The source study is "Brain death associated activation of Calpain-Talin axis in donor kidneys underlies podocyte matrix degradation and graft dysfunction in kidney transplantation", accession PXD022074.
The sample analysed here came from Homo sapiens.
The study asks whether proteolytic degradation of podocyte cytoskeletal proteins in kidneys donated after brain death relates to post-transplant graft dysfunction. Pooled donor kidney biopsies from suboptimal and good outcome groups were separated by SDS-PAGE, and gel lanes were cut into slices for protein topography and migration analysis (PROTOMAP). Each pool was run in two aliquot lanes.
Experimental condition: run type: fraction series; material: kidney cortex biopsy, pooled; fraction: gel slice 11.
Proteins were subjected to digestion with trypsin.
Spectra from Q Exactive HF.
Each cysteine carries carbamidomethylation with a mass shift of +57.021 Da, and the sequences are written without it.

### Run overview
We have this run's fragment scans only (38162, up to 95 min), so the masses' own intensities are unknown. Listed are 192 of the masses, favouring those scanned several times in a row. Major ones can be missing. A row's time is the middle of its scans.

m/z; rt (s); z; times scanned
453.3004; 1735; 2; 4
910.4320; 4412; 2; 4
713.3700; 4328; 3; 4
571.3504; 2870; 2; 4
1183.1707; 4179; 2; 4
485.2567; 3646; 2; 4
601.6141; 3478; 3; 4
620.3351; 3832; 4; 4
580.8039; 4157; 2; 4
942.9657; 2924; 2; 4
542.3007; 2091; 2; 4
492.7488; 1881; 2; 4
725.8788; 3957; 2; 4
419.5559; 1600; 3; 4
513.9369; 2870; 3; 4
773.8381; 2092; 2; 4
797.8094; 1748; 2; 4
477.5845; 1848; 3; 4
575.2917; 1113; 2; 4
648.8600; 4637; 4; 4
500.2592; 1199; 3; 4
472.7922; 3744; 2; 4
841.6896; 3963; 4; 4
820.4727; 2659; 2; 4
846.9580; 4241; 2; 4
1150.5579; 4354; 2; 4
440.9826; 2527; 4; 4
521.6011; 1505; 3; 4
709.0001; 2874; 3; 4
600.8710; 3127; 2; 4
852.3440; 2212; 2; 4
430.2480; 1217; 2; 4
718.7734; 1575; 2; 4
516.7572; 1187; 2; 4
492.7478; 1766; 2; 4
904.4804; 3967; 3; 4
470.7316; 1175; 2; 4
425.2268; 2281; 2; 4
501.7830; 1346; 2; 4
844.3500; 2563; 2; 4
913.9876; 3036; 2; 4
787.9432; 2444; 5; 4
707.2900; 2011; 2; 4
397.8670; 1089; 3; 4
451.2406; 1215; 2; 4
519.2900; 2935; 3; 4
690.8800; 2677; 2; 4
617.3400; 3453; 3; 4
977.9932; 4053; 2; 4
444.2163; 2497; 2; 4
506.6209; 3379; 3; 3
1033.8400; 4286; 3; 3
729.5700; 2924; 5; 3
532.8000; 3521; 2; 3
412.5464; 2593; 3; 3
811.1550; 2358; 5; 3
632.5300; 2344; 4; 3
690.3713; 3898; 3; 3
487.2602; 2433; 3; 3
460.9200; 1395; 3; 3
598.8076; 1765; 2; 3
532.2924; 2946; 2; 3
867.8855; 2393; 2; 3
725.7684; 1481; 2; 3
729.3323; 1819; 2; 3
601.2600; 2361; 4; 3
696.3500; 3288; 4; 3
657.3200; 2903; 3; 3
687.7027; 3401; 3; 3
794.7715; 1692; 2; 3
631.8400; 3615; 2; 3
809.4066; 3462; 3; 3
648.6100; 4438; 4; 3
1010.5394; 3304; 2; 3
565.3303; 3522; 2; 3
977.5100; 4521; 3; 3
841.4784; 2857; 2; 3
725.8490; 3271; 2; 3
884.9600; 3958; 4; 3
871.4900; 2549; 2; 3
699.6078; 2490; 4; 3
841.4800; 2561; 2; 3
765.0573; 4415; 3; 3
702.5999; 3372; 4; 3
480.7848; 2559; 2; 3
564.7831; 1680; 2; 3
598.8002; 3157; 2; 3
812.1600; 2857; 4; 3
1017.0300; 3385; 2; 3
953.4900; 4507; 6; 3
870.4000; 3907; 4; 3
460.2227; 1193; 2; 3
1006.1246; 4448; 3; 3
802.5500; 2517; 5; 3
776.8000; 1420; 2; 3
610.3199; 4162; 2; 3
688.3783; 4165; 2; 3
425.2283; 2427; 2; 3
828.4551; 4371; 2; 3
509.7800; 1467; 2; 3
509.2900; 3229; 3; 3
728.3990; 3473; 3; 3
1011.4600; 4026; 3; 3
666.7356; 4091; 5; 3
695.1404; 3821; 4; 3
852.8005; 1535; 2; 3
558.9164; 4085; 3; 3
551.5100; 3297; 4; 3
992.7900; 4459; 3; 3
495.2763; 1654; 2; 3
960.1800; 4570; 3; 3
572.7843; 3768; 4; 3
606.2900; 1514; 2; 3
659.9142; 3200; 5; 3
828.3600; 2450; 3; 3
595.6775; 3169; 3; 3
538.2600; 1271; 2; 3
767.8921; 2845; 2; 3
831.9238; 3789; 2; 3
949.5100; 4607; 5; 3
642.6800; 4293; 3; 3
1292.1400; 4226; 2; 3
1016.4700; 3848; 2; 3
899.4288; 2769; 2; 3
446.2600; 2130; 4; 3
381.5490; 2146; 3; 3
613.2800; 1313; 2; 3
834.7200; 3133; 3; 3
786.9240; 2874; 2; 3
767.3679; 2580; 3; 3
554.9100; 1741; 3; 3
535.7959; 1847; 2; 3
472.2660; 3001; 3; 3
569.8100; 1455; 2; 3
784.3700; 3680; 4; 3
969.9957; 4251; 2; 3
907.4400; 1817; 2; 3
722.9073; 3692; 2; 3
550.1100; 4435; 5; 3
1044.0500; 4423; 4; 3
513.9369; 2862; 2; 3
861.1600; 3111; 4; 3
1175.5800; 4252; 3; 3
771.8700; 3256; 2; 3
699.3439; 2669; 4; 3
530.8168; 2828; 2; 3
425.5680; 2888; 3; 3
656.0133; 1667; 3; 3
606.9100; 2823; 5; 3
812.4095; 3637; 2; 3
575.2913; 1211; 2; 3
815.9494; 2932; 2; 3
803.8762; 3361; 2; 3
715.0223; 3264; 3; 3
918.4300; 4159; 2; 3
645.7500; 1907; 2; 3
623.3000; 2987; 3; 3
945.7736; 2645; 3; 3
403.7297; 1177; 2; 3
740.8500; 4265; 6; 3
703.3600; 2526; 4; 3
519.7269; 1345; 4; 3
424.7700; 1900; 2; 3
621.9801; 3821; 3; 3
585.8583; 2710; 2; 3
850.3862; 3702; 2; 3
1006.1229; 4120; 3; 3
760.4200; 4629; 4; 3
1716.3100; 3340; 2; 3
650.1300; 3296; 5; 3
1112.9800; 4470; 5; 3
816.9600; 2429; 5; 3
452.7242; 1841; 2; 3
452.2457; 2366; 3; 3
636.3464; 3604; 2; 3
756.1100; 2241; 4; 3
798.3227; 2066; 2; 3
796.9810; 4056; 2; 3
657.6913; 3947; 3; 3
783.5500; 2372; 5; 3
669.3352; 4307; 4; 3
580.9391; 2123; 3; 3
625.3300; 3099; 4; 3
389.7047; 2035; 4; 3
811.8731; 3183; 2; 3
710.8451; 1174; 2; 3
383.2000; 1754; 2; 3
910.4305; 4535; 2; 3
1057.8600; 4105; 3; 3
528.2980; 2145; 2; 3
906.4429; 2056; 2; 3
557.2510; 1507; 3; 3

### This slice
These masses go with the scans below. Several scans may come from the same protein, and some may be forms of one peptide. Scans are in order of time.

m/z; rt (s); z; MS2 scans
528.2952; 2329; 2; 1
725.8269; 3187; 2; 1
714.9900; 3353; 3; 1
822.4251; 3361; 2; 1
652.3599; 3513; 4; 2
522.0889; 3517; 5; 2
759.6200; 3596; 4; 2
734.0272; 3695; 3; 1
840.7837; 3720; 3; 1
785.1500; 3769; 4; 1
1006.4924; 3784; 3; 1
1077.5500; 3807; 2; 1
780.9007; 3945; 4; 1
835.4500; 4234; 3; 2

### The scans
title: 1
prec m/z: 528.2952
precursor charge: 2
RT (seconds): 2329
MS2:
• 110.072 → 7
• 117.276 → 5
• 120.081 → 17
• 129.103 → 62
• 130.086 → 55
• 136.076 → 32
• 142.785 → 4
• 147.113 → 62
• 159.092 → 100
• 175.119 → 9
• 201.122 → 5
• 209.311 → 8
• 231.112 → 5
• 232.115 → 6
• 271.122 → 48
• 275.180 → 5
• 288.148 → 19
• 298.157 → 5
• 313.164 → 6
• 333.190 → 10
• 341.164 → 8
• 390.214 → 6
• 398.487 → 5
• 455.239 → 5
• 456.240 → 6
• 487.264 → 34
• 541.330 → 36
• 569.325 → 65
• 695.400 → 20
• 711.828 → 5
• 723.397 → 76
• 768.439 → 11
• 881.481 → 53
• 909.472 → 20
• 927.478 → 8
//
Assignment: MRPALPGWK
Posterior probability: 99%
Protein: Phosphoenolpyruvate carboxykinase [GTP], mitochondrial (PCK2, Q16822)
Annotated peaks: 129.103 = y1-H2O+, 130.086 = y1-NH3+, 147.113 = y1+, 159.092 = imm(W), 271.122 = b2-NH3+, 288.148 = b2+, 333.190 = y2+, 390.214 = y3+, 455.239 = b8++, 456.240 = b4+, 487.264 = y4+, 541.330 = a5+, 569.325 = b5+, 695.400 = a7+, 723.397 = b7+, 768.439 = y7+, 881.481 = a8+, 909.472 = b8+

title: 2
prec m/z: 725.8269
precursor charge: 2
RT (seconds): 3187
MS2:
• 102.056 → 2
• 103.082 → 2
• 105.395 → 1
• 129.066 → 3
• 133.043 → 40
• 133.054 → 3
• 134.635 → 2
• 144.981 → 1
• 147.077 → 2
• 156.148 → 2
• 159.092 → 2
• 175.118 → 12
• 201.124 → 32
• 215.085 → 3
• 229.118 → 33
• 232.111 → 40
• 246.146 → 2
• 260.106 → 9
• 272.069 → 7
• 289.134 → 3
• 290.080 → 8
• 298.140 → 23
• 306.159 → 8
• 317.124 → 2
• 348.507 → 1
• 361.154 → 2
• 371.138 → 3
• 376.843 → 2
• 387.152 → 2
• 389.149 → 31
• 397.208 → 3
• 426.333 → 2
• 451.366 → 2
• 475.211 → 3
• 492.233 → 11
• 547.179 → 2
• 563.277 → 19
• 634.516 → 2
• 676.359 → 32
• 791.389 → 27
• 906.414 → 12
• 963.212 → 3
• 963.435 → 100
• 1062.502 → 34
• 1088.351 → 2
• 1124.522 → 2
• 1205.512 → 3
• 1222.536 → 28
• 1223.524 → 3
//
Assignment: VECVGDDIAWMR
Posterior probability: 99%
Protein: Phosphoenolpyruvate carboxykinase [GTP], mitochondrial (PCK2, Q16822)
Annotated peaks: 102.056 = imm(E), 133.043 = imm(C(cam)), 159.092 = imm(W), 175.118 = y1+, 201.124 = a2+, 229.118 = b2+, 232.111 = internal CV-CO, 260.106 = internal CV, 272.069 = internal EC-H2O, 289.134 = y2-NH3+, 290.080 = internal EC, 306.159 = y2+, 361.154 = a3+, 371.138 = b3-H2O+, 387.152 = internal VGDD, 389.149 = b3+, 475.211 = y3-NH3+, 492.233 = y3+, 563.277 = y4+, 676.359 = y5+, 791.389 = y6+, 906.414 = y7+, 963.435 = y8+, 1062.502 = y9+, 1205.512 = y10-NH3+, 1222.536 = y10+

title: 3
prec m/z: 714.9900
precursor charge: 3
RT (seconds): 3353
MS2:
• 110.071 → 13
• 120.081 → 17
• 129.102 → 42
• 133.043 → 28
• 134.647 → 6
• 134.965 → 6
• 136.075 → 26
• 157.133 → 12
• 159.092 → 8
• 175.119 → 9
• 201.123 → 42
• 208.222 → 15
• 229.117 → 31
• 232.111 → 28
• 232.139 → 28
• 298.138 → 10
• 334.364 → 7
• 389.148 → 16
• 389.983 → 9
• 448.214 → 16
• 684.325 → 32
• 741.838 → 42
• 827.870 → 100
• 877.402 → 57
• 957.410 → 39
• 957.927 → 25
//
Assignment: VECVGDDIAWMRFDSEGR via the M+1 peak
Posterior probability: 90%
Protein: Phosphoenolpyruvate carboxykinase [GTP], mitochondrial (PCK2, Q16822)
Annotated peaks: 120.081 = imm(F), 133.043 = imm(C(cam)), 159.092 = imm(W), 175.119 = y1+, 201.123 = a2+, 229.117 = b2+, 232.139 = y2+, 389.148 = b3+, 448.214 = y4+, 684.325 = y11++, 741.838 = y12++, 827.870 = y14++, 877.402 = y15++, 957.410 = y16++

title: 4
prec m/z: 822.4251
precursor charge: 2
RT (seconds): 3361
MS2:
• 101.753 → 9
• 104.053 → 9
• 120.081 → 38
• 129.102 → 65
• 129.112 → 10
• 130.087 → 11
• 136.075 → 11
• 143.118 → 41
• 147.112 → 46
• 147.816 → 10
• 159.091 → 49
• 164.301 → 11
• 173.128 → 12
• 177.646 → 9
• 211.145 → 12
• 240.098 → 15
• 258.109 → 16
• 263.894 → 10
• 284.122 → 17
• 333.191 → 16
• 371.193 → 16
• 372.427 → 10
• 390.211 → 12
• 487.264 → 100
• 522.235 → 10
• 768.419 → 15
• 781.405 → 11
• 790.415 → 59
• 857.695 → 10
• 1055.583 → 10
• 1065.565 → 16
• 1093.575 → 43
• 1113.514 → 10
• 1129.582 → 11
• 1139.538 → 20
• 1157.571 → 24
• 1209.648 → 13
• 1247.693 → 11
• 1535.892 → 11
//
Compared with scan 1, the neutral mass is about 588.26 Da heavier. The peaks in common include scan 1's y1+, y2+, y3+ and y4+. Shifted by that mass: that scan's b5+ to 1157.571 (b10+ here).
Assignment: (ac)-TNLAM(ox)MRPALPGWK
Posterior probability: 85%
Protein: Phosphoenolpyruvate carboxykinase [GTP], mitochondrial (PCK2, Q16822)
Annotated peaks: 104.053 = imm(M), 129.102 = y1-H2O+, 129.112 = imm(R), 130.087 = y1-NH3+, 147.112 = y1+, 159.091 = imm(W), 240.098 = b2-H2O+, 258.109 = b2+, 333.191 = y2+, 371.193 = b3+, 390.211 = y3+, 487.264 = y4+, 1055.583 = y9+, 1093.575 = b10-CH4SO+, 1129.582 = a10+, 1157.571 = b10+, 1209.648 = y11-CH4SO+

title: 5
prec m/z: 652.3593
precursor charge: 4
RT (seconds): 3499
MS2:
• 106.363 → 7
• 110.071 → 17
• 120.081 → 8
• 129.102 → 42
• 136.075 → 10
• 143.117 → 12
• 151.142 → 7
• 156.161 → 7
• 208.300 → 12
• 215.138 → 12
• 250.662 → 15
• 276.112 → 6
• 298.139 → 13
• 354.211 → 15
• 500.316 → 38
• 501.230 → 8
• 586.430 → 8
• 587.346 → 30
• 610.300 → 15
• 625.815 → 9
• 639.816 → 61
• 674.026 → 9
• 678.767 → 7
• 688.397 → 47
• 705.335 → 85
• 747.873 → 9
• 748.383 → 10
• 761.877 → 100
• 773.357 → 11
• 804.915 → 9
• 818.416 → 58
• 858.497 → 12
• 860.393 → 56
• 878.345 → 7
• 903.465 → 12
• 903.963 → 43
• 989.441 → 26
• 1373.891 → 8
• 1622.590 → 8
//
Assignment: LARDEGWLAEHMLILGITSPAGKK
Posterior probability: 90%
Protein: Phosphoenolpyruvate carboxykinase [GTP], mitochondrial (PCK2, Q16822)
Annotated peaks: 110.071 = imm(H), 129.102 = y1-H2O+, 215.138 = internal IT, 250.662 = y5++, 354.211 = internal PAGK, 500.316 = y5+, 587.346 = y6+, 639.816 = b11++, 674.026 = b18+++, 688.397 = y7+, 705.335 = b12++, 761.877 = b13++, 818.416 = b14++, 858.497 = y9+, 903.465 = b16++

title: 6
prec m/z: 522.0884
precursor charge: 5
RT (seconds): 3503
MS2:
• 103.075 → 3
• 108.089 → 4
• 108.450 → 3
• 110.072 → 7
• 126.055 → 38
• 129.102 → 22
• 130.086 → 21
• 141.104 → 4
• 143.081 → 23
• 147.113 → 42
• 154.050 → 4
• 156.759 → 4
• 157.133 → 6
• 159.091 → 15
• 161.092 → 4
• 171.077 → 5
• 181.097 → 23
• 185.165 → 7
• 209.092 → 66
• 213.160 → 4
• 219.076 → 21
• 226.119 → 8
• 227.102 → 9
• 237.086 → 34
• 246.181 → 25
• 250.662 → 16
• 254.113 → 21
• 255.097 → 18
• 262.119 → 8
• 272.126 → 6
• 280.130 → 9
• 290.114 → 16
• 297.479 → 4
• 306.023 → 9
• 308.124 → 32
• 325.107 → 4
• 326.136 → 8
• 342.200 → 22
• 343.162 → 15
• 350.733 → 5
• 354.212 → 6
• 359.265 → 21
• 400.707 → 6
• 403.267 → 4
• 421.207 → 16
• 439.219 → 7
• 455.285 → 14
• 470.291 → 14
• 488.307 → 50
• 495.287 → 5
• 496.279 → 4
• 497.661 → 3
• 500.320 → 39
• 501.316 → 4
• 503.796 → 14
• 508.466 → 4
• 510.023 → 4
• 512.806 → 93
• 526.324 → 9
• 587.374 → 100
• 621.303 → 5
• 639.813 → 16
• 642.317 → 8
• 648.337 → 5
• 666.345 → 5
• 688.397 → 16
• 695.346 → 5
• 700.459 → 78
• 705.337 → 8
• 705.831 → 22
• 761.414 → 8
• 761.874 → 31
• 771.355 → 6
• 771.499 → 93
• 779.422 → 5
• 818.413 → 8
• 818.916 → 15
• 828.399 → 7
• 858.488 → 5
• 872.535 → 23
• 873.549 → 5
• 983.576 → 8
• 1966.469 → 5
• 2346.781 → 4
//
Same neutral mass as scan 5, in a different charge state and at about the same time. Shared peaks include scan 5's b11++, b12++, b13++, b14++, y5+, y5++ and y7+.
Assignment: LARDEGWLAEHMLILGITSPAGKK
Posterior probability: 90%
Protein: Phosphoenolpyruvate carboxykinase [GTP], mitochondrial (PCK2, Q16822)
Annotated peaks: 110.072 = imm(H), 129.102 = y1-H2O+, 130.086 = y1-NH3+, 147.113 = y1+, 157.133 = a2+, 159.091 = imm(W), 250.662 = y5++, 403.267 = y4+, 500.320 = y5+, 639.813 = b11++, 642.317 = b6+, 688.397 = y7+, 705.337 = b12++, 761.874 = b13++, 818.413 = b14++, 828.399 = b7+

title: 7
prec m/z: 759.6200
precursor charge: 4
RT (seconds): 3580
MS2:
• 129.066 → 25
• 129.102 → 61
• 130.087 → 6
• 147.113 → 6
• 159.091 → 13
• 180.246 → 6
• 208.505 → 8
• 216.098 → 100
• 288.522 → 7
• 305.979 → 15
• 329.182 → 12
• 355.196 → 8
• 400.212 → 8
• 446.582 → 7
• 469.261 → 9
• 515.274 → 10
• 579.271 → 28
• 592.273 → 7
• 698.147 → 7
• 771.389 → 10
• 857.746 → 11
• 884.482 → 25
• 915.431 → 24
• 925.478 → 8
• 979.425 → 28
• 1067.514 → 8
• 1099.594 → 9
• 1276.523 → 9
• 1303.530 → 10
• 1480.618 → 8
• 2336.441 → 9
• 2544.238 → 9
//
Assignment: TNLAMMRPALPGWKVECVGDDIAWM(ox)R via the M+2 peak
Posterior probability: 50%
Lower-ranked matches: TNLAMMRPALPGWKVECVGDDIAW(ox)MR via the M+2 peak (10%)
The fragments leave the site open.
Protein: Phosphoenolpyruvate carboxykinase [GTP], mitochondrial (PCK2, Q16822), if the peptide is right
Annotated peaks (best match): 159.091 = imm(W), 216.098 = b2+, 329.182 = b3+, 400.212 = b4+, 515.274 = y4-CH4SO+, 579.271 = y4+, 915.431 = y8-CH4SO+, 979.425 = y8+, 1099.594 = b10+

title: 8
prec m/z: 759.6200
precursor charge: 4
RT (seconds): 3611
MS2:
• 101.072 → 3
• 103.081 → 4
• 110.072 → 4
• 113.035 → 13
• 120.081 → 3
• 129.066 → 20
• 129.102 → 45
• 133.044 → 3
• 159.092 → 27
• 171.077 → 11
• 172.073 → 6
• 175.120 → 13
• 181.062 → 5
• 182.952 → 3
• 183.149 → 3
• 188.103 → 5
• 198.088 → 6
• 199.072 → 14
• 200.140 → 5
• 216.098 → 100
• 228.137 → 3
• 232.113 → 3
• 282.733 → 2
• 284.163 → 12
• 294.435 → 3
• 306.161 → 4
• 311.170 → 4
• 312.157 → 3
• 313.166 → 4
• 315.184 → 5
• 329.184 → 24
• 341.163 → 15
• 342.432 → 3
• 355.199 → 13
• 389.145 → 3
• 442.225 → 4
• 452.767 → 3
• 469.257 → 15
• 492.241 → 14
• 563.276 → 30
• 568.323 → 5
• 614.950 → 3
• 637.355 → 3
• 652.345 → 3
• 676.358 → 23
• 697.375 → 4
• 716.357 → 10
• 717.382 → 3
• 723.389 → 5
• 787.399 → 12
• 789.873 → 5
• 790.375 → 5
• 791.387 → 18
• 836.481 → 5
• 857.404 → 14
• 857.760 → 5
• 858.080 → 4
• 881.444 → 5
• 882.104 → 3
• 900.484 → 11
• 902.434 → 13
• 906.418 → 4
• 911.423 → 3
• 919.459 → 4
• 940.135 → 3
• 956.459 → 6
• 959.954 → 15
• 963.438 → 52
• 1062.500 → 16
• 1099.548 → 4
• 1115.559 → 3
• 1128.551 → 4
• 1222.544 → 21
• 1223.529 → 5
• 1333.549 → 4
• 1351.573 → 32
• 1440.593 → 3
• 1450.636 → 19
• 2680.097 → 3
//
Assignment: TNLAMM(ox)RPALPGWKVECVGDDIAWMR via the M+2 peak
Posterior probability: 55%
Lower-ranked matches: TNLAM(ox)MRPALPGWKVECVGDDIAWMR via the M+2 peak (45%)
The fragments leave the site open.
Protein: Phosphoenolpyruvate carboxykinase [GTP], mitochondrial (PCK2, Q16822)
Annotated peaks (best match): 133.044 = imm(C(cam)), 159.092 = imm(W), 175.120 = y1+, 188.103 = a2+, 198.088 = b2-H2O+, 199.072 = b2-NH3+, 200.140 = internal NL-CO, 216.098 = b2+, 228.137 = internal NL, 306.161 = y2+, 311.170 = b3-H2O+, 312.157 = b3-NH3+, 315.184 = internal WK, 329.184 = b3+, 341.163 = internal PGW, 469.257 = internal PGWK, 492.241 = y3+, 563.276 = y4+, 568.323 = internal PGWKV, 676.358 = y5+, 789.873 = y13++, 790.375 = y13++ iso1, 791.387 = y6+, 902.434 = y23+++, 906.418 = y7+, 911.423 = y15++, 940.135 = y24+++, 959.954 = y16++, 963.438 = y8+, 1062.500 = y9+, 1115.559 = b10+, 1222.544 = y10+, 1333.549 = y11-H2O+, 1351.573 = y11+, 1450.636 = y12+

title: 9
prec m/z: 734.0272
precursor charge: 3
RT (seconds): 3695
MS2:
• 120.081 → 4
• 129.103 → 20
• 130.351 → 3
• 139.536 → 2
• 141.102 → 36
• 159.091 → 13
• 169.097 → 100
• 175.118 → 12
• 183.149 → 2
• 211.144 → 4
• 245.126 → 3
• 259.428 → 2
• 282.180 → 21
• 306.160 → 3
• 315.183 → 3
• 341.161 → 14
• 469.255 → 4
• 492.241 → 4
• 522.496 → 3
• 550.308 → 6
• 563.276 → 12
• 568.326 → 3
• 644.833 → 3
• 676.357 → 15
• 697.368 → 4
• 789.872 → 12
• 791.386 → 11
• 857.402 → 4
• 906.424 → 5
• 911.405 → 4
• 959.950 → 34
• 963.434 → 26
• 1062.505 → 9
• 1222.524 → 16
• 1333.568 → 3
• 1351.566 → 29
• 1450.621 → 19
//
Against scan 2, this peptide measures about 749.42 Da heavier. Shared peaks include that scan's y3+, y4+, y5+, y6+, y7+, y8+, y9+ and y10+.
Assignment: PALPGWKVECVGDDIAWMR
Posterior probability: 99%
Protein: Phosphoenolpyruvate carboxykinase [GTP], mitochondrial (PCK2, Q16822)
Annotated peaks: 141.102 = a2+, 159.091 = imm(W), 169.097 = b2+, 175.118 = y1+, 183.149 = internal LP-CO, 211.144 = internal LP, 282.180 = b3+, 306.160 = y2+, 315.183 = internal WK, 341.161 = internal PGW, 469.255 = internal PGWK, 492.241 = y3+, 563.276 = y4+, 568.326 = internal PGWKV, 676.357 = y5+, 697.368 = internal PGWKVE, 789.872 = y13++, 791.386 = y6+, 906.424 = y7+, 959.950 = y16++, 963.434 = y8+, 1062.505 = y9+, 1222.524 = y10+, 1333.568 = y11-H2O+, 1351.566 = y11+

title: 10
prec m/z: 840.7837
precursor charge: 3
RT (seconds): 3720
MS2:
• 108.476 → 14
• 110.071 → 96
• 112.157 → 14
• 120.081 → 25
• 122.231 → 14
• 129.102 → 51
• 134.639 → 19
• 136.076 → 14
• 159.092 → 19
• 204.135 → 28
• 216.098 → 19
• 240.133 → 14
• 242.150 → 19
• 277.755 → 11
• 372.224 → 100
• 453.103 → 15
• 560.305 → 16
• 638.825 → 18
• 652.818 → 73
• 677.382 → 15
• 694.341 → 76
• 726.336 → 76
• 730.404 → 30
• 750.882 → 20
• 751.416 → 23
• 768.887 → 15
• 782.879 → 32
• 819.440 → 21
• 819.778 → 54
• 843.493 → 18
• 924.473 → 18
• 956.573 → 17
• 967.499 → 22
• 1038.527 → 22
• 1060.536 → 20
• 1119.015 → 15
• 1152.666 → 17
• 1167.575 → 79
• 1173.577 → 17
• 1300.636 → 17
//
Assignment: (+26)-LARDEGWLAEHM(ox)LILGITSPAGK
Posterior probability: 45%
Protein: Phosphoenolpyruvate carboxykinase [GTP], mitochondrial (PCK2, Q16822), if the peptide is right
Annotated peaks: 110.071 = imm(H), 129.102 = y1-H2O+, 159.092 = imm(W), 204.135 = y2+, 372.224 = y4+, 560.305 = y6+, 652.818 = b11++, 677.382 = y13++, 726.336 = b12++, 730.404 = y8+, 782.879 = b13++, 819.440 = prec-CH4SO+++, 819.778 = prec-CH4SO+++ iso1, 843.493 = y9+, 924.473 = b16++, 956.573 = y10+, 967.499 = b8+, 1038.527 = b9+, 1167.575 = b10+

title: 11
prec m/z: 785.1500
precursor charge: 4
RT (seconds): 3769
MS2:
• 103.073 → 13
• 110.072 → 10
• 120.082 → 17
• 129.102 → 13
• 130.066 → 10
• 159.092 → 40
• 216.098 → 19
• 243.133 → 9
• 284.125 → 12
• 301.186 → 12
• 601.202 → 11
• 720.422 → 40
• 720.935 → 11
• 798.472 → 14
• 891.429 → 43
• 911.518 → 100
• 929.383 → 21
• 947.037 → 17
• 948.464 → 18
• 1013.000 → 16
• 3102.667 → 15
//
Assignment: QCPIM(ox)DPAWEAPEGVPIDAIIFGGRRPK via the M+1 peak
Posterior probability: 50%
Lower-ranked matches: QCPIMDPAW(ox)EAPEGVPIDAIIFGGRRPK via the M+1 peak (5%)
The fragments leave the site open.
Protein: Phosphoenolpyruvate carboxykinase [GTP], mitochondrial (PCK2, Q16822), if the peptide is right
Annotated peaks (best match): 120.082 = imm(F), 129.102 = y1-H2O+, 159.092 = imm(W), 284.125 = internal DPA, 720.422 = y13++, 798.472 = y15++, 911.518 = y17++, 929.383 = b8+, 947.037 = y18++

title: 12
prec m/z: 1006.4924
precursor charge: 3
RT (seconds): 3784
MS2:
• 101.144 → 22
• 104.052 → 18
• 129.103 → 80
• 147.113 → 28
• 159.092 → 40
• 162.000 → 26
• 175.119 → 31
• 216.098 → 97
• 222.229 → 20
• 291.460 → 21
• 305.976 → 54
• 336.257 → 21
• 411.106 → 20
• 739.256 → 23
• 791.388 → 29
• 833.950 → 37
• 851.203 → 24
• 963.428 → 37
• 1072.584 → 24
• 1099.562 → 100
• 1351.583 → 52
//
Compared with scan 9, this peptide measures about 817.40 Da heavier. Shared peaks include that scan's y1+, y6+, y8+ and y11+.
Assignment: TNLAMMRPALPGWKVECVGDDIAWMR
Posterior probability: 60%
Protein: Phosphoenolpyruvate carboxykinase [GTP], mitochondrial (PCK2, Q16822), if the peptide is right
Annotated peaks: 104.052 = imm(M), 159.092 = imm(W), 175.119 = y1+, 216.098 = b2+, 791.388 = y6+, 833.950 = b15++, 963.428 = y8+, 1351.583 = y11+

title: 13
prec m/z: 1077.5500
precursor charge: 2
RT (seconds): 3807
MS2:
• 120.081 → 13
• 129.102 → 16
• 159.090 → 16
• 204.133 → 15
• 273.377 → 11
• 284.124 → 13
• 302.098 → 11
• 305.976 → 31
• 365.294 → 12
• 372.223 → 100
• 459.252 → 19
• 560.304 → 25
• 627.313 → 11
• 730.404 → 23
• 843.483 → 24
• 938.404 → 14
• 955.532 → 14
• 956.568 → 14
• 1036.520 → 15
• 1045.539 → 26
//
Assignment: DEGWLAEHM(ox)LILGITSPAGK
Posterior probability: 99%
Protein: Phosphoenolpyruvate carboxykinase [GTP], mitochondrial (PCK2, Q16822)
Annotated peaks: 129.102 = y1-H2O+, 159.090 = imm(W), 204.133 = y2+, 302.098 = b3+, 372.223 = y4+, 459.252 = y5+, 560.304 = y6+, 730.404 = y8+, 843.483 = y9+, 938.404 = b8+, 955.532 = y18++, 956.568 = y10+, 1045.539 = prec-CH4SO++

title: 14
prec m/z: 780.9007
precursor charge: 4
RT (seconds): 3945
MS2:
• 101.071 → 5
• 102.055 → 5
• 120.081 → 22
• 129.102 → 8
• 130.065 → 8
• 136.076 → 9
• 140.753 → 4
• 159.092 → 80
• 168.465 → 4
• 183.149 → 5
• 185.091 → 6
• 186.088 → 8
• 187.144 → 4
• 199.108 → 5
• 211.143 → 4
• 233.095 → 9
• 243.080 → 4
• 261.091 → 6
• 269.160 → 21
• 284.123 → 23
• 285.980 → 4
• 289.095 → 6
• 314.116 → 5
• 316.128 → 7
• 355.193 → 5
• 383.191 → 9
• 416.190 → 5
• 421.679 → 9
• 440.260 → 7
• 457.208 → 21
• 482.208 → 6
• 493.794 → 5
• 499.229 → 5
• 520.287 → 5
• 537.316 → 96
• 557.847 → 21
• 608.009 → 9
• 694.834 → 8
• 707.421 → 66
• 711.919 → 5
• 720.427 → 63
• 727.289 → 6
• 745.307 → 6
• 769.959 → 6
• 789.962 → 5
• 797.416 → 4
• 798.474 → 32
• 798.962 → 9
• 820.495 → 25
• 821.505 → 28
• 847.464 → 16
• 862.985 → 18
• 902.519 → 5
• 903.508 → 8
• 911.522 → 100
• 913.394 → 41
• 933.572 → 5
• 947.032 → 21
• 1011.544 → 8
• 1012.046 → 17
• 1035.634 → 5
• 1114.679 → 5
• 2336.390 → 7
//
Assignment: QCPIMDPAWEAPEGVPIDAIIFGGRRPK
Posterior probability: 90%
Protein: Phosphoenolpyruvate carboxykinase [GTP], mitochondrial (PCK2, Q16822)
Annotated peaks: 101.071 = a1+, 102.055 = imm(E), 120.081 = imm(F), 129.102 = y1-H2O+, 159.092 = imm(W), 183.149 = internal PI-CO, 211.143 = internal PI, 284.123 = internal DPA, 289.095 = b2+, 316.128 = internal WE, 383.191 = internal PEGV, 457.208 = internal PIMD, 482.208 = b4-NH3+, 499.229 = b4+, 557.847 = y10++, 608.009 = y17+++, 711.919 = y13-NH3++, 720.427 = y13++, 727.289 = b6-H2O+, 745.307 = b6+, 769.959 = y14++, 789.962 = y15-NH3++, 798.474 = y15++, 862.985 = y16++, 902.519 = y17-H2O++, 911.522 = y17++, 913.394 = b8+, 947.032 = y18++, 1011.544 = y19++, 1012.046 = y19++ iso1, 1114.679 = y10+

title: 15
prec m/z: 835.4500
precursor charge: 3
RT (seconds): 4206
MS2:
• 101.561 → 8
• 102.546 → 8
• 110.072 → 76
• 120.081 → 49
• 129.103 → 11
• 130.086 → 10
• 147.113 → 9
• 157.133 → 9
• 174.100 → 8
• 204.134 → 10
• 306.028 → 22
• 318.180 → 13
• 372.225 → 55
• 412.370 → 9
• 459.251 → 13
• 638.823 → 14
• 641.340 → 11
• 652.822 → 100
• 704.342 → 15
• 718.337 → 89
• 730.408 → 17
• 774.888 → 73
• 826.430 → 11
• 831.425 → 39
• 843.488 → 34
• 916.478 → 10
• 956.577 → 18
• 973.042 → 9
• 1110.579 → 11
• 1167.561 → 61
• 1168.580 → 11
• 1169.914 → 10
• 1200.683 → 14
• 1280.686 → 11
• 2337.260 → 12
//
Relative to scan 13, the neutral mass is about 350.24 Da heavier. Shared peaks include that scan's y2+, y4+, y5+, y8+, y9+ and y10+.
Assignment: (+26)-LARDEGWLAEHMLILGITSPAGK
Posterior probability: 50%
Protein: Phosphoenolpyruvate carboxykinase [GTP], mitochondrial (PCK2, Q16822), if the peptide is right
Annotated peaks: 110.072 = imm(H), 129.103 = y1-H2O+, 130.086 = y1-NH3+, 147.113 = y1+, 204.134 = y2+, 372.225 = y4+, 459.251 = y5+, 652.822 = b11++, 718.337 = b12++, 730.408 = y8+, 774.888 = b13++, 831.425 = b14++, 843.488 = y9+, 916.478 = b16++, 956.577 = y10+, 1167.561 = b10+, 1200.683 = y12+

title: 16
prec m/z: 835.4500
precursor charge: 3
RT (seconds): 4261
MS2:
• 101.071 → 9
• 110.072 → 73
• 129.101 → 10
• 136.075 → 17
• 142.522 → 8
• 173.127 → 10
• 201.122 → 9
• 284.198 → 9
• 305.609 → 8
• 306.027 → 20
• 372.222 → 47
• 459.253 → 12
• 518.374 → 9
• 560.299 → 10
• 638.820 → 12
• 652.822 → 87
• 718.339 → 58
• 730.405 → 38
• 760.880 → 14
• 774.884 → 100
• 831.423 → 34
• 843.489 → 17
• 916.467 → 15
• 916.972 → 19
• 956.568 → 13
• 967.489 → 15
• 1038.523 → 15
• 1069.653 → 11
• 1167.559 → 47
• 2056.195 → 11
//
Relative to scan 13, this peptide measures about 350.24 Da heavier. Shared peaks include scan 13's y4+, y5+, y6+, y8+, y9+ and y10+.
Assignment: (+26)-LARDEGWLAEHMLILGITSPAGK
Posterior probability: 60%
Protein: Phosphoenolpyruvate carboxykinase [GTP], mitochondrial (PCK2, Q16822), if the peptide is right
Annotated peaks: 110.072 = imm(H), 129.101 = y1-H2O+, 372.222 = y4+, 459.253 = y5+, 560.299 = y6+, 652.822 = b11++, 718.339 = b12++, 730.405 = y8+, 774.884 = b13++, 831.423 = b14++, 843.489 = y9+, 916.467 = b16++, 916.972 = b16++ iso1, 956.568 = y10+, 967.489 = b8+, 1038.523 = b9+, 1069.653 = y11+, 1167.559 = b10+

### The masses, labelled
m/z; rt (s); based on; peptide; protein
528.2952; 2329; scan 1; MRPALPGWK; PCK2
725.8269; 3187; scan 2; VECVGDDIAWMR; PCK2
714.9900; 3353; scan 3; VECVGDDIAWMRFDSEGR via the M+1 peak; PCK2
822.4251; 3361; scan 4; (ac)-TNLAM(ox)MRPALPGWK; PCK2
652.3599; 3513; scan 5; LARDEGWLAEHMLILGITSPAGKK; PCK2
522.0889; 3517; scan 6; LARDEGWLAEHMLILGITSPAGKK; PCK2
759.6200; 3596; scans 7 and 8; TNLAMM(ox)RPALPGWKVECVGDDIAWMR via the M+2 peak (site uncertain); PCK2
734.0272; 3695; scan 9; PALPGWKVECVGDDIAWMR; PCK2
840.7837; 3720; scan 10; (+26)-LARDEGWLAEHM(ox)LILGITSPAGK (only a guess); PCK2, if the peptide is right
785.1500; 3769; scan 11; QCPIM(ox)DPAWEAPEGVPIDAIIFGGRRPK via the M+1 peak (uncertain); PCK2, if the peptide is right
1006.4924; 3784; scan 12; TNLAMMRPALPGWKVECVGDDIAWMR (uncertain); PCK2, if the peptide is right
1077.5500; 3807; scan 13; DEGWLAEHM(ox)LILGITSPAGK; PCK2
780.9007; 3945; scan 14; QCPIMDPAWEAPEGVPIDAIIFGGRRPK; PCK2
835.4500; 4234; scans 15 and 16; (+26)-LARDEGWLAEHMLILGITSPAGK (uncertain); PCK2, if the peptide is right

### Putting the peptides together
- Scans 1, 2, 3, 4, 5, 6, 8, 9, 13 and 14: 9 peptides of Phosphoenolpyruvate carboxykinase [GTP], mitochondrial (PCK2, Q16822). These scans cover residues 272-295, 309-340 and 430-457 of its 640 residues. Scans 7, 10, 11, 12, 15 and 16 may belong here too.